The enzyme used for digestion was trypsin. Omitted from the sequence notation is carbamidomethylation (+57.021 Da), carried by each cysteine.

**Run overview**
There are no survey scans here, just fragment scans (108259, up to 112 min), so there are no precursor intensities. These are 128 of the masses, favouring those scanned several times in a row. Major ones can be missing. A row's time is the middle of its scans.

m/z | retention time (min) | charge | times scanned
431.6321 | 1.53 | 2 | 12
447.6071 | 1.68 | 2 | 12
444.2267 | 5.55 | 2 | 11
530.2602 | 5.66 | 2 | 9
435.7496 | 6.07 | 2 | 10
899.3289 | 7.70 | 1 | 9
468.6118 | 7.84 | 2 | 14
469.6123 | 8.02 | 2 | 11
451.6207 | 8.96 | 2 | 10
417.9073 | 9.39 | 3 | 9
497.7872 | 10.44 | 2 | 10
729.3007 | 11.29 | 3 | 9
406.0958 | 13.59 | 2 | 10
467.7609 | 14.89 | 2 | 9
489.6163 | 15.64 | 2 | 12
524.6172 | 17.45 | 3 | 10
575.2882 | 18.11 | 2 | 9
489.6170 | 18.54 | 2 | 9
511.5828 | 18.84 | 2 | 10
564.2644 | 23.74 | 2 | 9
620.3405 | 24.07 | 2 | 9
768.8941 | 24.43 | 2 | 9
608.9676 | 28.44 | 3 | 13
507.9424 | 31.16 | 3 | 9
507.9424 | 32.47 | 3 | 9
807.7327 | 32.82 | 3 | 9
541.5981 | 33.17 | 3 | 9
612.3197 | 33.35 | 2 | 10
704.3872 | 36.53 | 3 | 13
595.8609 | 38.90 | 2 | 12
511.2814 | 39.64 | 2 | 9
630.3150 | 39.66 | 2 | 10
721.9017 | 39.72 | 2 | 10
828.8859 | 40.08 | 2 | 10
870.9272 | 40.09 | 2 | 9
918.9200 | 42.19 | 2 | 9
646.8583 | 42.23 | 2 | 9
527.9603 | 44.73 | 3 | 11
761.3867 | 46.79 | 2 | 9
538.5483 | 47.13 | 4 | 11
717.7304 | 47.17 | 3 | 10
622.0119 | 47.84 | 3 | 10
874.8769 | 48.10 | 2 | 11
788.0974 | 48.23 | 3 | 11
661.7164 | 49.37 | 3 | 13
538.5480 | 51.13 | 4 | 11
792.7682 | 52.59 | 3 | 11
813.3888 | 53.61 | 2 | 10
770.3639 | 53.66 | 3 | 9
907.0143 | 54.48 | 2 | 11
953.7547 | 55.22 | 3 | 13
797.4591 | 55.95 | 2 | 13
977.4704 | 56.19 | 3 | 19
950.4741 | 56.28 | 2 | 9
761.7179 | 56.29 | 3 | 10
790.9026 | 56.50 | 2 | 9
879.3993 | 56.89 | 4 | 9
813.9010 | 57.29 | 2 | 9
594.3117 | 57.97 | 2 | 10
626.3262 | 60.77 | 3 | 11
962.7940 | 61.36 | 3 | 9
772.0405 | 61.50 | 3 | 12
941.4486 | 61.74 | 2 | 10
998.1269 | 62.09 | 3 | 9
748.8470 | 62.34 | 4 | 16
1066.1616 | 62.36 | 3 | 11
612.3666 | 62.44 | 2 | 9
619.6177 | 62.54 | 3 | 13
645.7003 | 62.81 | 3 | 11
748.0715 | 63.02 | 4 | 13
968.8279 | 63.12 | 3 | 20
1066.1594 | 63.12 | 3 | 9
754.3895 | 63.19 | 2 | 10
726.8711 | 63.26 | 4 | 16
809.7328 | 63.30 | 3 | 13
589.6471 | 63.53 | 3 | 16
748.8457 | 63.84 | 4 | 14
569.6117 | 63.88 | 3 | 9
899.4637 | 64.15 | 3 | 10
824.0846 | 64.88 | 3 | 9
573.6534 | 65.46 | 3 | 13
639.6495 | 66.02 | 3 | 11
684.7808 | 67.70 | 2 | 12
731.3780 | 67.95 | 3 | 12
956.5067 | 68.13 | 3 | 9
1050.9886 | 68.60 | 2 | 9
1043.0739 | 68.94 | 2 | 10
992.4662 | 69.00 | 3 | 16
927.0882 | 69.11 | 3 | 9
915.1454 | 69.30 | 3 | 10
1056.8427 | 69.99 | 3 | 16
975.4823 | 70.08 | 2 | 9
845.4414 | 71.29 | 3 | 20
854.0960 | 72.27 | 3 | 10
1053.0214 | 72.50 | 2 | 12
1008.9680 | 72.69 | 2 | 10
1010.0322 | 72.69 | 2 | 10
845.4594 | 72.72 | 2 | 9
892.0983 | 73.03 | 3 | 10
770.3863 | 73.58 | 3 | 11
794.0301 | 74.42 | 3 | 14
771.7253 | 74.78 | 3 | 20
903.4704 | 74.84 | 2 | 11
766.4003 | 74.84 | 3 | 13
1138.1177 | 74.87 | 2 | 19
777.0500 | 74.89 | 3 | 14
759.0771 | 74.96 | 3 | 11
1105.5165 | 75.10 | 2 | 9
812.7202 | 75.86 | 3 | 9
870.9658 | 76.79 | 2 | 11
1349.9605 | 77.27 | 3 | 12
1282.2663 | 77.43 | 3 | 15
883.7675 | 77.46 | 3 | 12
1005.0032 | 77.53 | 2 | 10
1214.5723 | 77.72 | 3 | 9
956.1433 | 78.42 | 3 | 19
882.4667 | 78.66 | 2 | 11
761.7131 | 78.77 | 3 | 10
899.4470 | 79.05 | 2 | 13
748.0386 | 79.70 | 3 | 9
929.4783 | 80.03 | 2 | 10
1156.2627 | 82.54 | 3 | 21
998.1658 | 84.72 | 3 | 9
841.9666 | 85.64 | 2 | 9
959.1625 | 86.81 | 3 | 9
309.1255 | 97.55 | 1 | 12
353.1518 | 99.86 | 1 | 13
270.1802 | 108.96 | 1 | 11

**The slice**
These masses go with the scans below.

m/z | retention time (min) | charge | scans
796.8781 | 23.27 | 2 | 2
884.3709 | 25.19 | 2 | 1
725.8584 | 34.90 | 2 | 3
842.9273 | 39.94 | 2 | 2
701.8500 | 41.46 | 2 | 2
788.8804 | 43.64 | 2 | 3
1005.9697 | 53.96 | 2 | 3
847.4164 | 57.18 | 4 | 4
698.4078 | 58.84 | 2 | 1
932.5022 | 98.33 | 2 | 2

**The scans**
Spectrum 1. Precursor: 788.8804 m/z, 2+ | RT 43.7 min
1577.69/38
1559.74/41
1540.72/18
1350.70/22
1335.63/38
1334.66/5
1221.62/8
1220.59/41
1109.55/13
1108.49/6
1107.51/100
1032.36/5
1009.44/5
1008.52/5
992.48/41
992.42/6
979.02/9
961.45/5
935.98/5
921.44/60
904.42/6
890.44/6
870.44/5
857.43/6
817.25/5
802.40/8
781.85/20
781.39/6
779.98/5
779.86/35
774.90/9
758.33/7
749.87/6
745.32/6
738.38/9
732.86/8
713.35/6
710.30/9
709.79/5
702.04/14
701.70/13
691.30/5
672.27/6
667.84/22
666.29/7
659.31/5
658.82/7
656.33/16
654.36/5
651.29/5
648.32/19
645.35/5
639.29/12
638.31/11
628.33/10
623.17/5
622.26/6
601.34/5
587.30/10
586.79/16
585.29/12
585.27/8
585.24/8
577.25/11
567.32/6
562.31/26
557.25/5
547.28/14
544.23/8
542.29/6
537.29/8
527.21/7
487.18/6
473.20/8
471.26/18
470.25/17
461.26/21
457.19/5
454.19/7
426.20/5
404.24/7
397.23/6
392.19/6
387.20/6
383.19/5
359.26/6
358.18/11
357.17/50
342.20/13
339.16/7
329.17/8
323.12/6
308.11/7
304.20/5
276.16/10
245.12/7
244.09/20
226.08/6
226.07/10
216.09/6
Peak identities: y4 (404.24), y5 (461.26), y6 (562.31), y9 (921.44), y10 (992.48), y11 (1107.51), y12 (1220.59), b2 (244.09), b3 (357.17), b4 (470.25), b5 (585.29), b6 (656.33), y8-NH3++ (387.20), y9-NH3 (904.42), y13-NH3++ (658.82), b2-H2O (226.08), b3-H2O (339.16), b6-H2O (638.31), b6-NH3 (639.29), a3 (329.17), a6 (628.33), precursor-H2O++ (779.86), internal LLD (342.20)
Assignment: NELLDAMNNTGASVK
Certainty: probable, 90%

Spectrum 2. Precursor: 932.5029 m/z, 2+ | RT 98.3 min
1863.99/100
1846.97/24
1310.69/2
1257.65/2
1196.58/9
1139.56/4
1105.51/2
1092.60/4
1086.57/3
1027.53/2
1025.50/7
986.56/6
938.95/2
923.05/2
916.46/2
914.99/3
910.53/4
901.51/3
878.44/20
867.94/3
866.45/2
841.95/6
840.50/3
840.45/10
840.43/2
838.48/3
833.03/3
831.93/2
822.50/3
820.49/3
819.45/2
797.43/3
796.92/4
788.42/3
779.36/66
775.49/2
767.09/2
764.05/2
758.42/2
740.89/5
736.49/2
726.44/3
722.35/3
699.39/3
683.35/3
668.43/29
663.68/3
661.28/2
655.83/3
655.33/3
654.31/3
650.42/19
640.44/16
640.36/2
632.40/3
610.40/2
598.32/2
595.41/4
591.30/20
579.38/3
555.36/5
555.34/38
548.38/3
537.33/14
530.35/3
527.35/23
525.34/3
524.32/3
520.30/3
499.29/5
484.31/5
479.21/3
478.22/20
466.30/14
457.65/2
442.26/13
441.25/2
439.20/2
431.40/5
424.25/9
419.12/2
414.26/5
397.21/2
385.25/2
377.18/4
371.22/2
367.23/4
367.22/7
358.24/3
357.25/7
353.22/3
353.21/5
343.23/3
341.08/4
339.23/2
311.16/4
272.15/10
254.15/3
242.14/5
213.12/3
Peak identities: y4 (478.22), y5 (591.30), y6 (722.35), y7 (779.36), y8 (878.44), y9 (1025.50), b9 (986.56), precursor (1863.99)
Assignment: AQLGLLSRFVGMLTDSR
Certainty: likely, 65%
Could also be: something unlisted (unlikely, 35%)

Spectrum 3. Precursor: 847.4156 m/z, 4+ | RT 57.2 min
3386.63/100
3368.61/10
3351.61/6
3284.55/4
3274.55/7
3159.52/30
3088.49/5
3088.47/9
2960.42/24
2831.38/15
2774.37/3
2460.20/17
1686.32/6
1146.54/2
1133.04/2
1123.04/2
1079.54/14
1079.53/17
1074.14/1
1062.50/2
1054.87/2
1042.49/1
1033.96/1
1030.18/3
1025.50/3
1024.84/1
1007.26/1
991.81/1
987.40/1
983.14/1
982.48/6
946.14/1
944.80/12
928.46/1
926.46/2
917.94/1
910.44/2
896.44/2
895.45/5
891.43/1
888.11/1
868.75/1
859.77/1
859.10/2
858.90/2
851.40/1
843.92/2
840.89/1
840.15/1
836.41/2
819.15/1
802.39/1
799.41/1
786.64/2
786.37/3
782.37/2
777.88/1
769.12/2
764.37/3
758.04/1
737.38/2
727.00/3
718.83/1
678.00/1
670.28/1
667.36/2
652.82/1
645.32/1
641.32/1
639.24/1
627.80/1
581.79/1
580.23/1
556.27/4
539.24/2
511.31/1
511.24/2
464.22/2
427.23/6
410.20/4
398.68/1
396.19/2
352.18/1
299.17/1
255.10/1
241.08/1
Peak identities: y6 (737.38), y8 (895.45), y9 (982.48), y10 (1079.54), y12++ (641.32), y23 (2460.20), y26 (2774.37), y27 (2831.38), y28 (2960.42), y29 (3088.49), y29+++ (1030.18), y30 (3159.52), b3 (299.17), b4 (427.23), b5 (556.27), b16++ (836.41), b17++ (917.94), y10-NH3 (1062.50), y11-H2O++ (581.79), y14-NH3++ (718.83), b4-NH3 (410.20), b5-NH3 (539.24), b9-NH3 (910.44), precursor (3386.63)
Assignment: INAQEGNSLPVSAFKDYVDGTTPSGTAAYEKR
Certainty: probable, 90%

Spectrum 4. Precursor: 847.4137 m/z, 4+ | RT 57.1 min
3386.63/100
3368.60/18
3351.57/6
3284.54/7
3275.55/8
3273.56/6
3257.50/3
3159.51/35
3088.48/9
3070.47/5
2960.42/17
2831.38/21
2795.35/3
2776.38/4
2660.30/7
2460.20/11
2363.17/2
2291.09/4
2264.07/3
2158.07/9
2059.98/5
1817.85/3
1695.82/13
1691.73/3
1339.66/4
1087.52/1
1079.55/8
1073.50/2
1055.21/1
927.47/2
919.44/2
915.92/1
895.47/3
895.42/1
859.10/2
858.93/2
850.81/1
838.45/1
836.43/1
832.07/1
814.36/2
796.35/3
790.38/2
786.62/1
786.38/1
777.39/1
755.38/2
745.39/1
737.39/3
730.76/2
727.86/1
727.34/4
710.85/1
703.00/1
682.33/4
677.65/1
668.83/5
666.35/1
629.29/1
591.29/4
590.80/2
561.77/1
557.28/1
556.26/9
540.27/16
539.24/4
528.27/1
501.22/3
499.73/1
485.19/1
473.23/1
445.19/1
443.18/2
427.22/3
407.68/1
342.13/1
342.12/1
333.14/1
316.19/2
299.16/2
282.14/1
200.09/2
Same precursor as scan 3 and at about the same time. The peaks in common include that scan's y6, y8, y10, y23, y27, y28, y29 and y30.
Peak identities: y5 (666.35), y6 (737.39), y7 (838.45), y8 (895.47), y8+++ (299.16), y10 (1079.55), y10++ (540.27), y11++ (590.80), y17++ (915.92), y21 (2264.07), y21+++ (755.38), y22 (2363.17), y23 (2460.20), y25 (2660.30), y27 (2831.38), y28 (2960.42), y29 (3088.48), y30 (3159.51), y31 (3273.56), b4 (427.22), b7 (727.34), b8 (814.36), b16++ (836.43), y29-H2O (3070.47), b5-NH3 (539.24), b8-H2O (796.35), b17-NH3 (1817.85), b22-NH3 (2291.09), a8 (786.38), precursor (3386.63)
Assignment: INAQEGNSLPVSAFKDYVDGTTPSGTAAYEKR
Certainty: confident, 99%

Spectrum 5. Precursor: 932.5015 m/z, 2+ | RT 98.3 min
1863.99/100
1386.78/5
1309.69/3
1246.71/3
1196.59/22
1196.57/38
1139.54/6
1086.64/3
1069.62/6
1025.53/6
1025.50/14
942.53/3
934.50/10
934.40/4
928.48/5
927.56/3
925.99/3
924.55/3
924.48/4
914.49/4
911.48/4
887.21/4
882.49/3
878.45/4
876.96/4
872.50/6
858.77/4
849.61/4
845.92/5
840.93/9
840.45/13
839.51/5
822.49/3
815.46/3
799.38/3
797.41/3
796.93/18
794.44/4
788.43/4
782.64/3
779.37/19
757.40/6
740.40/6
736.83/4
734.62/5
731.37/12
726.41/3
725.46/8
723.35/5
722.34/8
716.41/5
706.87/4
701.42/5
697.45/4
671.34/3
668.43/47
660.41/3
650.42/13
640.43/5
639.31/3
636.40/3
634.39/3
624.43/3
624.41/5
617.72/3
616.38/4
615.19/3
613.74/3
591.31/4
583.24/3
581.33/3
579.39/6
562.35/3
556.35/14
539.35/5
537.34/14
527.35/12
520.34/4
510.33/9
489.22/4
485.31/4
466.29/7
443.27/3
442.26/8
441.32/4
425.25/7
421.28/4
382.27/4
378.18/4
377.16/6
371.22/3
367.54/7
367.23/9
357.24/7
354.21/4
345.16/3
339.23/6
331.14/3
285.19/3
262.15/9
Peak identities: y2 (262.15), y5 (591.31), y6 (722.34), y7 (779.37), y8 (878.45), y9 (1025.50), b8 (839.51), b13 (1386.78), b8-NH3 (822.49), a3 (285.19), precursor (1863.99)
Assignment: AQLGLLSRFVGMLTDSR
Certainty: probable, 85%
Could also be: something unlisted (unlikely, 15%)

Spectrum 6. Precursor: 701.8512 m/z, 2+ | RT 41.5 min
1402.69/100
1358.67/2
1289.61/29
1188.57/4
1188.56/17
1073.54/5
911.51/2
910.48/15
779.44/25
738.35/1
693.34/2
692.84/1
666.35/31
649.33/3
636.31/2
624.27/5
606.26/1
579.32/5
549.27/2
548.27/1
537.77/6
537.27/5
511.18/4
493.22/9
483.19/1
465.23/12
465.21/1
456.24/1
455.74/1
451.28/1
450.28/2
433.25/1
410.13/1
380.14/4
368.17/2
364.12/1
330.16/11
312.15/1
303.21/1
Peak identities: none
Assignment: unknown

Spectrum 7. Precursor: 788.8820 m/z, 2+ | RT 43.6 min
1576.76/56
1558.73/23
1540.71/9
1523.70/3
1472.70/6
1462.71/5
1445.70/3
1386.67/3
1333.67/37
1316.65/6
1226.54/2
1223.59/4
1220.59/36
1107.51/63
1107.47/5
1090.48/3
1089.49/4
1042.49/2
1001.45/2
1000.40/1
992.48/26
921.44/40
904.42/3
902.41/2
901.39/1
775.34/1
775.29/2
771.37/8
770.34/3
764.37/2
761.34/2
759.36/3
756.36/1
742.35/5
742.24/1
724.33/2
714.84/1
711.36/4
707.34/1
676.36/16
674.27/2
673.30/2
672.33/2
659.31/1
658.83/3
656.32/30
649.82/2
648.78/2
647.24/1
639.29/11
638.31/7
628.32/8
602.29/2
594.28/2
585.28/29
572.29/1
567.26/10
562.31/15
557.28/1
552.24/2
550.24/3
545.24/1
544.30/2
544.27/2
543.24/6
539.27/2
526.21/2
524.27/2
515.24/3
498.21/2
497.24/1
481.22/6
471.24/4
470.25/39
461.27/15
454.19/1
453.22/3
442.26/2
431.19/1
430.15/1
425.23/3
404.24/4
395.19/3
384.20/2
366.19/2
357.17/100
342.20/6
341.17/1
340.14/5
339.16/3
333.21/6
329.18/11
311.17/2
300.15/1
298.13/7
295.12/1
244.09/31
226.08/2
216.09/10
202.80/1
The same precursor as scan 1 and at about the same time. Recurring here: that scan's b6, y4, y5, y6, y9, y10, y11 and y12.
Peak identities: y3 (333.21), y4 (404.24), y5 (461.27), y6 (562.31), y7 (676.36), y9 (921.44), y10 (992.48), y11 (1107.51), y12 (1220.59), y13 (1333.67), y14 (1462.71), b2 (244.09), b3 (357.17), b4 (470.25), b5 (585.28), b6 (656.32), b8 (901.39), y6-H2O (544.30), y9-NH3 (904.42), y11-H2O (1089.49), y11-NH3 (1090.48), y12-NH3++ (602.29), y13-NH3 (1316.65), y13-NH3++ (658.83), y14-NH3 (1445.70), b2-H2O (226.08), b3-H2O (339.16), b3-NH3 (340.14), b4-NH3 (453.22), b5-H2O (567.26), b6-H2O (638.31), b6-NH3 (639.29), b7-NH3 (770.34), b12-H2O (1226.54), a3 (329.18), a4 (442.26), a6 (628.32), precursor (1576.76), internal LLD (342.20), internal ELLD (471.24)
Assignment: NELLDAMNNTGASVK
Certainty: confident, 99%

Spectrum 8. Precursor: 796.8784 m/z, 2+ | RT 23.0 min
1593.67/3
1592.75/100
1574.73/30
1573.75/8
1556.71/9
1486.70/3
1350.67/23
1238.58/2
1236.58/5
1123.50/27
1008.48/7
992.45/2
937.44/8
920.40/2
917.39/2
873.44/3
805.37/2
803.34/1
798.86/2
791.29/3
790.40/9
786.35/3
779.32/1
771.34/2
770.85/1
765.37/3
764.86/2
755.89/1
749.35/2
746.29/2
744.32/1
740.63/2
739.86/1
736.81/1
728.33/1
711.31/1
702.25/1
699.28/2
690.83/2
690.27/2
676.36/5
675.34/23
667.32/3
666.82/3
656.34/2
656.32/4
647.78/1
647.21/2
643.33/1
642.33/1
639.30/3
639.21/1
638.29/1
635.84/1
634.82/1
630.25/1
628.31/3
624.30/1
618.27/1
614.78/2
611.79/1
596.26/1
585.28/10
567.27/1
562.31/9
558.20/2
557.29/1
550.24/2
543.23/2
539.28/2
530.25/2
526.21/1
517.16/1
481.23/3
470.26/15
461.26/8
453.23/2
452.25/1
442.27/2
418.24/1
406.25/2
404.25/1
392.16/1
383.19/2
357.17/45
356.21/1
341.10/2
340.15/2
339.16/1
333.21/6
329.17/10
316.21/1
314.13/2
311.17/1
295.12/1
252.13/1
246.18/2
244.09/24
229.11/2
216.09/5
Relative to scan 7, the neutral mass is about 15.99 Da heavier. Recurring here: scan 7's b4, b5, b6, y3, y4, y5, y6 and y7. Moved by the same mass: that scan's b8 to 917.39, y9 to 937.44, y10 to 1008.48, y11 to 1123.50, y12 to 1236.58.
Peak identities: y2 (246.18), y3 (333.21), y4 (404.25), y5 (461.26), y6 (562.31), y7 (676.36), y8 (790.40), y9 (937.44), y10 (1008.48), y11 (1123.50), y12 (1236.58), y13++ (675.34), y14++ (739.86), b2 (244.09), b3 (357.17), b4 (470.26), b5 (585.28), b6 (656.32), b7 (803.34), b8 (917.39), y9-CH4SO (873.44), y9-NH3 (920.40), y13-CH4SO++ (643.33), y13-NH3++ (666.82), b3-H2O (339.16), b3-NH3 (340.15), b4-H2O (452.25), b4-NH3 (453.23), b5-H2O (567.27), b6-NH3 (639.30), a3 (329.17), a4 (442.27), a5 (557.29), precursor (1592.75), internal ELL (356.21), y13-NH3++ isotope (667.32)
Assignment: NELLDAM[Oxidation]NNTGASVK
Certainty: confident, 99%

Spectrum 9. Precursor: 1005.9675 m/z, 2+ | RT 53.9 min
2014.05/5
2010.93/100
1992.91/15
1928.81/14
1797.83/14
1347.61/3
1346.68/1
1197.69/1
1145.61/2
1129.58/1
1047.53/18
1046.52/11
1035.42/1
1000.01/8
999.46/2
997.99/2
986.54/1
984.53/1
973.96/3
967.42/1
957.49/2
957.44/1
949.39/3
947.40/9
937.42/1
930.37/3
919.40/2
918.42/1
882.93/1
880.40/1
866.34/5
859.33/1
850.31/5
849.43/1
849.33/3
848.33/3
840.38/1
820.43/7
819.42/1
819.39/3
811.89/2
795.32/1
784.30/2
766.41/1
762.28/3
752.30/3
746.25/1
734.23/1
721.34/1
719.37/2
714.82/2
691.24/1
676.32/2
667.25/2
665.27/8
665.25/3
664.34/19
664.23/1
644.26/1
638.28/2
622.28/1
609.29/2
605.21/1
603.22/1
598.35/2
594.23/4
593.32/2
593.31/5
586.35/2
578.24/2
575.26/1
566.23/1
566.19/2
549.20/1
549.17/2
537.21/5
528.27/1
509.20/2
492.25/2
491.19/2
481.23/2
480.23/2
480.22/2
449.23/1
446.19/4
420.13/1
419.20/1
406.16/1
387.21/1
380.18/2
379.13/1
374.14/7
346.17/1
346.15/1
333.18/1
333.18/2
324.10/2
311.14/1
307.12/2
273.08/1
Peak identities: y2 (333.18), y3 (480.23), y4 (593.31), y5 (664.34), y7 (820.43), y9 (1046.52), y10 (1145.61), y12 (1346.68), y15++ (819.42), y16 (1797.83), b3 (374.14), b4 (537.21), b5 (594.23), b6 (665.27), b8 (866.34), b13 (1347.61), b7-NH3 (762.28), b8-H2O (848.33), b8-NH3 (849.33), b9-H2O (947.40), a3 (346.15), precursor-CH4SO++ (973.96), precursor (2010.93)
Assignment: VNCYGANSVPEGVAIM[Oxidation]WK
Certainty: confident, 99%

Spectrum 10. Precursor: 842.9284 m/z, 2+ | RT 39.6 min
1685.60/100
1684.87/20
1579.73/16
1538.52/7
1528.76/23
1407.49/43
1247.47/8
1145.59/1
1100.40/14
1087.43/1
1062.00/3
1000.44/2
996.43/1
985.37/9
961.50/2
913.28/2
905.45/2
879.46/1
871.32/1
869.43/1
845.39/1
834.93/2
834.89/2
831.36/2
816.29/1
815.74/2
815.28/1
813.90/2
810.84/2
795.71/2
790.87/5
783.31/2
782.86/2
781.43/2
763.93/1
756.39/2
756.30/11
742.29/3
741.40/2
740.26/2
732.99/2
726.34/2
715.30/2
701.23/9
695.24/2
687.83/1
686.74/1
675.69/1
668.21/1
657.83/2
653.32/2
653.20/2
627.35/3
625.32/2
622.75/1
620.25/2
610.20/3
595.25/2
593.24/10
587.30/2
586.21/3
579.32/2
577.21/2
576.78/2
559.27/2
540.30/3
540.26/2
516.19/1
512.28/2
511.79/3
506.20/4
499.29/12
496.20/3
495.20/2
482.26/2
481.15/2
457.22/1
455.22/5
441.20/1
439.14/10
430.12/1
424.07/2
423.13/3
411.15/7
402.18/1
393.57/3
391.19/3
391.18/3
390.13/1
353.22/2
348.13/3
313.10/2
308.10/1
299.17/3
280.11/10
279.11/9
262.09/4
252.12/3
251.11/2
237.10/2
Peak identities: y5 (499.29), y6 (627.35), y7 (741.40), y9 (961.50), y14 (1528.76), b4 (353.22), b5 (482.26), y12-H2O++ (657.83)
Assignment: GVPVEEIGYNQPAGVR
Certainty: possible, 45%
Could also be: something unlisted (possible, 55%)

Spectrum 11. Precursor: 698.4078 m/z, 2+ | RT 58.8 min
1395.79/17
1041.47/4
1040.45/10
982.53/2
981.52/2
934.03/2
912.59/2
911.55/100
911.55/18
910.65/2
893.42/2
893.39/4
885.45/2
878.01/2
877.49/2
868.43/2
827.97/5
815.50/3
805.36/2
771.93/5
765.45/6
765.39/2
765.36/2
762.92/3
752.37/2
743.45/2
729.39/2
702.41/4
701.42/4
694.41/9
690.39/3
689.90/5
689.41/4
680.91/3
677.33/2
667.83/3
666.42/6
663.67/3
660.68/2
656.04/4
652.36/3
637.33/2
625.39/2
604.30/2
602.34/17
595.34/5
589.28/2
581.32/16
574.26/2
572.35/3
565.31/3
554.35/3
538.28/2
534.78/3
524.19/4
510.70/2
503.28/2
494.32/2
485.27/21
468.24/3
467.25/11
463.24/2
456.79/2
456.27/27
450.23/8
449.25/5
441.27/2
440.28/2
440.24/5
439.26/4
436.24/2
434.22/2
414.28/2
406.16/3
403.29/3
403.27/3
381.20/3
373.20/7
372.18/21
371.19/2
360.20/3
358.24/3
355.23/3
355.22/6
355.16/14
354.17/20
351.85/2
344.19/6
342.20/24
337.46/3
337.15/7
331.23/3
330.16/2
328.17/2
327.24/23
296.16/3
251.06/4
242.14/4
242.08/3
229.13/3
Peak identities: y3 (331.23), y6 (602.34), y7 (701.42), y9 (911.55), y9++ (456.27), b4 (372.18), b5 (485.27), b4-H2O (354.17), b4-NH3 (355.16), b5-H2O (467.25), b5-NH3 (468.24), a4 (344.19), precursor-H2O++ (689.41), precursor-NH3++ (689.90)
Assignment: INGSIPIVAEAIAK
Certainty: probable, 90%

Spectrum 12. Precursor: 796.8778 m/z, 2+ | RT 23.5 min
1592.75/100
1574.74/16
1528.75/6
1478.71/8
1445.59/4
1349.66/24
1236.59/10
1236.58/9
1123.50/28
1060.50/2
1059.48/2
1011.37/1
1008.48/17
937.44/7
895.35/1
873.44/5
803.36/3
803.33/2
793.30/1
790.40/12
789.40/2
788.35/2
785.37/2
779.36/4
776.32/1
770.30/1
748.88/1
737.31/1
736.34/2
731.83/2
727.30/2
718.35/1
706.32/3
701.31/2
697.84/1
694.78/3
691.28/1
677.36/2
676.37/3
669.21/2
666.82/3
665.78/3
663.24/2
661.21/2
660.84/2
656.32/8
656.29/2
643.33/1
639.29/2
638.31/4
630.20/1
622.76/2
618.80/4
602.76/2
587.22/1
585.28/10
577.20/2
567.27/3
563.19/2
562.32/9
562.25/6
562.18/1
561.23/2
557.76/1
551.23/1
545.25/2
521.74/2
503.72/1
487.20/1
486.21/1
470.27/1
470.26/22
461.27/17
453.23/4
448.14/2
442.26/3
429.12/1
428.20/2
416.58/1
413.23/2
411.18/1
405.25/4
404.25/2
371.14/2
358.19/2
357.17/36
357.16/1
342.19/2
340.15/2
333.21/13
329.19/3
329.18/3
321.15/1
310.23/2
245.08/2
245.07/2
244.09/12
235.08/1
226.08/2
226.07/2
Same precursor as scan 8 and at about the same time. Shared peaks include scan 8's y5, y6, y7, y8, y9, y10, y11 and y12.
Peak identities: y3 (333.21), y4 (404.25), y5 (461.27), y6 (562.32), y7 (676.37), y8 (790.40), y9 (937.44), y10 (1008.48), y11 (1123.50), y11++ (562.25), y12 (1236.59), y12++ (618.80), y13 (1349.66), y14 (1478.71), b3 (357.17), b4 (470.26), b5 (585.28), b6 (656.32), b7 (803.36), y9-CH4SO (873.44), y13-NH3++ (666.82), b2-H2O (226.08), b3-NH3 (340.15), b4-NH3 (453.23), b5-H2O (567.27), b6-H2O (638.31), b6-NH3 (639.29), b7-H2O (785.37), a3 (329.18), precursor (1592.75)
Assignment: NELLDAM[Oxidation]NNTGASVK
Certainty: confident, 99%

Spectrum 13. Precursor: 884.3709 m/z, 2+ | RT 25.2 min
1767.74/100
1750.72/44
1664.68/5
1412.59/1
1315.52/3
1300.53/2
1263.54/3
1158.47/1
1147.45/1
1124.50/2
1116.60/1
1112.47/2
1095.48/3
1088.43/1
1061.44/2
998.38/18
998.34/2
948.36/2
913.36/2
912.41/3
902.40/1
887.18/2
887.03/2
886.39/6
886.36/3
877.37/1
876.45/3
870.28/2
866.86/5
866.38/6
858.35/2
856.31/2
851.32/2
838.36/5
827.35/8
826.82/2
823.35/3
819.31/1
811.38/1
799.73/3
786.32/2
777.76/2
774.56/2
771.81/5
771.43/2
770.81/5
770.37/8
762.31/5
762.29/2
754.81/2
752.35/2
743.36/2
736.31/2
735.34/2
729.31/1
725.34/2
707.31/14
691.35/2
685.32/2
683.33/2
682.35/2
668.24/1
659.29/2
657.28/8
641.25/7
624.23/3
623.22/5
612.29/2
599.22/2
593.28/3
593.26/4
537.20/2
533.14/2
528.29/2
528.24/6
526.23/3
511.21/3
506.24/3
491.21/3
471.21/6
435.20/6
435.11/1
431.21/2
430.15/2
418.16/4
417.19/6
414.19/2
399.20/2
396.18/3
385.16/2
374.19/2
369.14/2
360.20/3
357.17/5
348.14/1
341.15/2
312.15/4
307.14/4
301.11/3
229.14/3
Peak identities: y2 (307.14), y3 (435.20), y4 (506.24), y5 (593.28), y6 (707.31), y7 (838.36), y8 (998.38), y13++ (770.81), y14++ (827.35), b3 (357.17), b4 (471.21), b5 (528.24), b6 (657.28), b7 (770.37), b9 (1061.44), y3-H2O (417.19), y13-NH3++ (762.31), b5-NH3 (511.21), b7-H2O (752.35), b8-H2O (912.41), b8-NH3 (913.36), b10-NH3 (1158.47), b12-H2O (1315.52), precursor (1767.74), internal ENGE (430.15)
Assignment: NLENGELCMNSAQCK
Certainty: confident, 99%

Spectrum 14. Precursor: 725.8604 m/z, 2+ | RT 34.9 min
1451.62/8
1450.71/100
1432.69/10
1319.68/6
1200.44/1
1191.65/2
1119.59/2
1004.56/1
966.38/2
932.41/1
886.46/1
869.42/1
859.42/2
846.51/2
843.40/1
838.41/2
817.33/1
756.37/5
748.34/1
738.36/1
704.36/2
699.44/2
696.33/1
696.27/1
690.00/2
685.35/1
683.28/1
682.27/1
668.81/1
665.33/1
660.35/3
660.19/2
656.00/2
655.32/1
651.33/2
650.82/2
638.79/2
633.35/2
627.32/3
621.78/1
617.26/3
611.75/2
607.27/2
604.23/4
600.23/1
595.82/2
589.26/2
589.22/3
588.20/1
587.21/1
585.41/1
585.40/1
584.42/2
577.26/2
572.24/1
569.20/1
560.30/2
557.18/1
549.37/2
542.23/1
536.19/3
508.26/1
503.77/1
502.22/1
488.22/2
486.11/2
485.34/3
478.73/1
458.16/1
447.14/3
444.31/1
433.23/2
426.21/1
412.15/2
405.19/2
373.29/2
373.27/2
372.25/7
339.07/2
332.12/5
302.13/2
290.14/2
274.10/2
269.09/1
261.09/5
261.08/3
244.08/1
Peak identities: y3 (372.25), y4 (485.34), y5 (584.42), y6 (699.44), y7 (846.51), y9 (1004.56), y10 (1119.59), y10++ (560.30), y11++ (595.82), y12 (1319.68), y12++ (660.35), b2 (261.09), b3 (332.12), b4 (447.14), b9 (966.38), y12-H2O++ (651.33), b6-H2O (587.21), precursor (1450.71)
Assignment: MEADGTFDVLPKK
Certainty: confident, 99%

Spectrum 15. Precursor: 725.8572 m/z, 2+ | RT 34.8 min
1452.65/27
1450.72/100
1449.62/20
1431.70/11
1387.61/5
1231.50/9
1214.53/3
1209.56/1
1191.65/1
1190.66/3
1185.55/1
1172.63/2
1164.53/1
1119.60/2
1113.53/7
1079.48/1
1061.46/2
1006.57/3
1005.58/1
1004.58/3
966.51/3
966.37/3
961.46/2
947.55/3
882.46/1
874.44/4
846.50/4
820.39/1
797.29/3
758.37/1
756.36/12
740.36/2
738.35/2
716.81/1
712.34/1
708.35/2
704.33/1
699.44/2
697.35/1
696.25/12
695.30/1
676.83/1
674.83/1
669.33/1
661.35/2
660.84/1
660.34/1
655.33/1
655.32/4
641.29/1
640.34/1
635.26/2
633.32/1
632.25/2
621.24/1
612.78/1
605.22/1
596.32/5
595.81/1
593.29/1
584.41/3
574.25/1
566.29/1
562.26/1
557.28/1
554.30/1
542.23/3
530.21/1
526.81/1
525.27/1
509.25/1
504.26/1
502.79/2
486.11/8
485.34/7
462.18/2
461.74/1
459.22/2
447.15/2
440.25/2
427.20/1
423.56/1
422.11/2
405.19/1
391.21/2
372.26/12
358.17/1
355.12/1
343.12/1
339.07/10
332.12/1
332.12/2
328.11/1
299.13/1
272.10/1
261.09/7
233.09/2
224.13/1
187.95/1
The same precursor as scan 14 and at about the same time. Shared peaks include that scan's y3, y4, y5, y6, y7, y10, y11++ and y12++.
Peak identities: y3 (372.26), y4 (485.34), y5 (584.41), y6 (699.44), y7 (846.50), y8 (947.55), y9 (1004.58), y9++ (502.79), y10 (1119.60), y11 (1190.66), y11++ (595.81), y12++ (660.34), b2 (261.09), b3 (332.12), b4 (447.15), b6 (605.22), b9 (966.37), b10 (1079.48), y11-H2O (1172.63), b10-H2O (1061.46), a2 (233.09), precursor (1450.72), y12++ isotope (660.84)
Assignment: MEADGTFDVLPKK
Certainty: confident, 99%

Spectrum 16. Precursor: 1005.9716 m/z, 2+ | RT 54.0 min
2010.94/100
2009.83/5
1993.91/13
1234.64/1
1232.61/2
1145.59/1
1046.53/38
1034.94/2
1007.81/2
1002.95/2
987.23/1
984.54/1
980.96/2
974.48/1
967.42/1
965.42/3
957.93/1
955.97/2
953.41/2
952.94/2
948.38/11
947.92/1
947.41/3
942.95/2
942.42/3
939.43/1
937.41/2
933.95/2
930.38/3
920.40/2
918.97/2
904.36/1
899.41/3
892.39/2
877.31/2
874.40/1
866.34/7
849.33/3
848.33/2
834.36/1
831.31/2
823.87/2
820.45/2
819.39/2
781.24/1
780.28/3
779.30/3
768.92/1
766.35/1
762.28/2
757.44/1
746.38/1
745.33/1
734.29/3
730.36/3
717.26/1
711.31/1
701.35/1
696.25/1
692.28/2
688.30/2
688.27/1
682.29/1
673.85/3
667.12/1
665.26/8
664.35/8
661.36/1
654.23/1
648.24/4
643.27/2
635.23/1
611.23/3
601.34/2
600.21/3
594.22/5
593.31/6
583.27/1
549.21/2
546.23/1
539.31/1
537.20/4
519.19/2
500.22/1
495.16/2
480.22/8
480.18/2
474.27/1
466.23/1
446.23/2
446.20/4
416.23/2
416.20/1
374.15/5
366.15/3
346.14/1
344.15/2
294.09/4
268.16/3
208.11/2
The same precursor as scan 9 and at about the same time. The peaks in common include that scan's b6, b8, y3, y4, y5, y7, y9 and y10.
Peak identities: y3 (480.22), y4 (593.31), y5 (664.35), y7 (820.45), y9 (1046.53), y10 (1145.59), y11 (1232.61), y12++ (673.85), y15++ (819.39), y16++ (899.41), b3 (374.15), b4 (537.20), b5 (594.22), b6 (665.26), b7 (779.30), b8 (866.34), b9 (965.42), y3-CH4SO (416.23), y6-NH3 (746.38), y17-NH3++ (947.92), b4-H2O (519.19), b6-NH3 (648.24), b7-NH3 (762.28), b8-H2O (848.33), b8-NH3 (849.33), b9-H2O (947.41), b9-NH3 (948.38), a9 (937.41), internal NCYG (495.16)
Assignment: VNCYGANSVPEGVAIM[Oxidation]WK
Certainty: confident, 99%

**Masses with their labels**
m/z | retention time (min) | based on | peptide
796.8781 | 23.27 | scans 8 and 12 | NELLDAM[Oxidation]NNTGASVK
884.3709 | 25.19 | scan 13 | NLENGELCMNSAQCK
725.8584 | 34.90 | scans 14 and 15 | MEADGTFDVLPKK
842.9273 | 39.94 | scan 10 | GVPVEEIGYNQPAGVR (only a guess)
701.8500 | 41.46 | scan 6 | unlabelled
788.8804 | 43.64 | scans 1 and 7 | NELLDAMNNTGASVK
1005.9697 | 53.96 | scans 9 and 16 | VNCYGANSVPEGVAIM[Oxidation]WK
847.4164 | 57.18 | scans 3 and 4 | INAQEGNSLPVSAFKDYVDGTTPSGTAAYEKR
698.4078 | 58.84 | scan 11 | INGSIPIVAEAIAK
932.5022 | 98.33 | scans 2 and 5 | AQLGLLSRFVGMLTDSR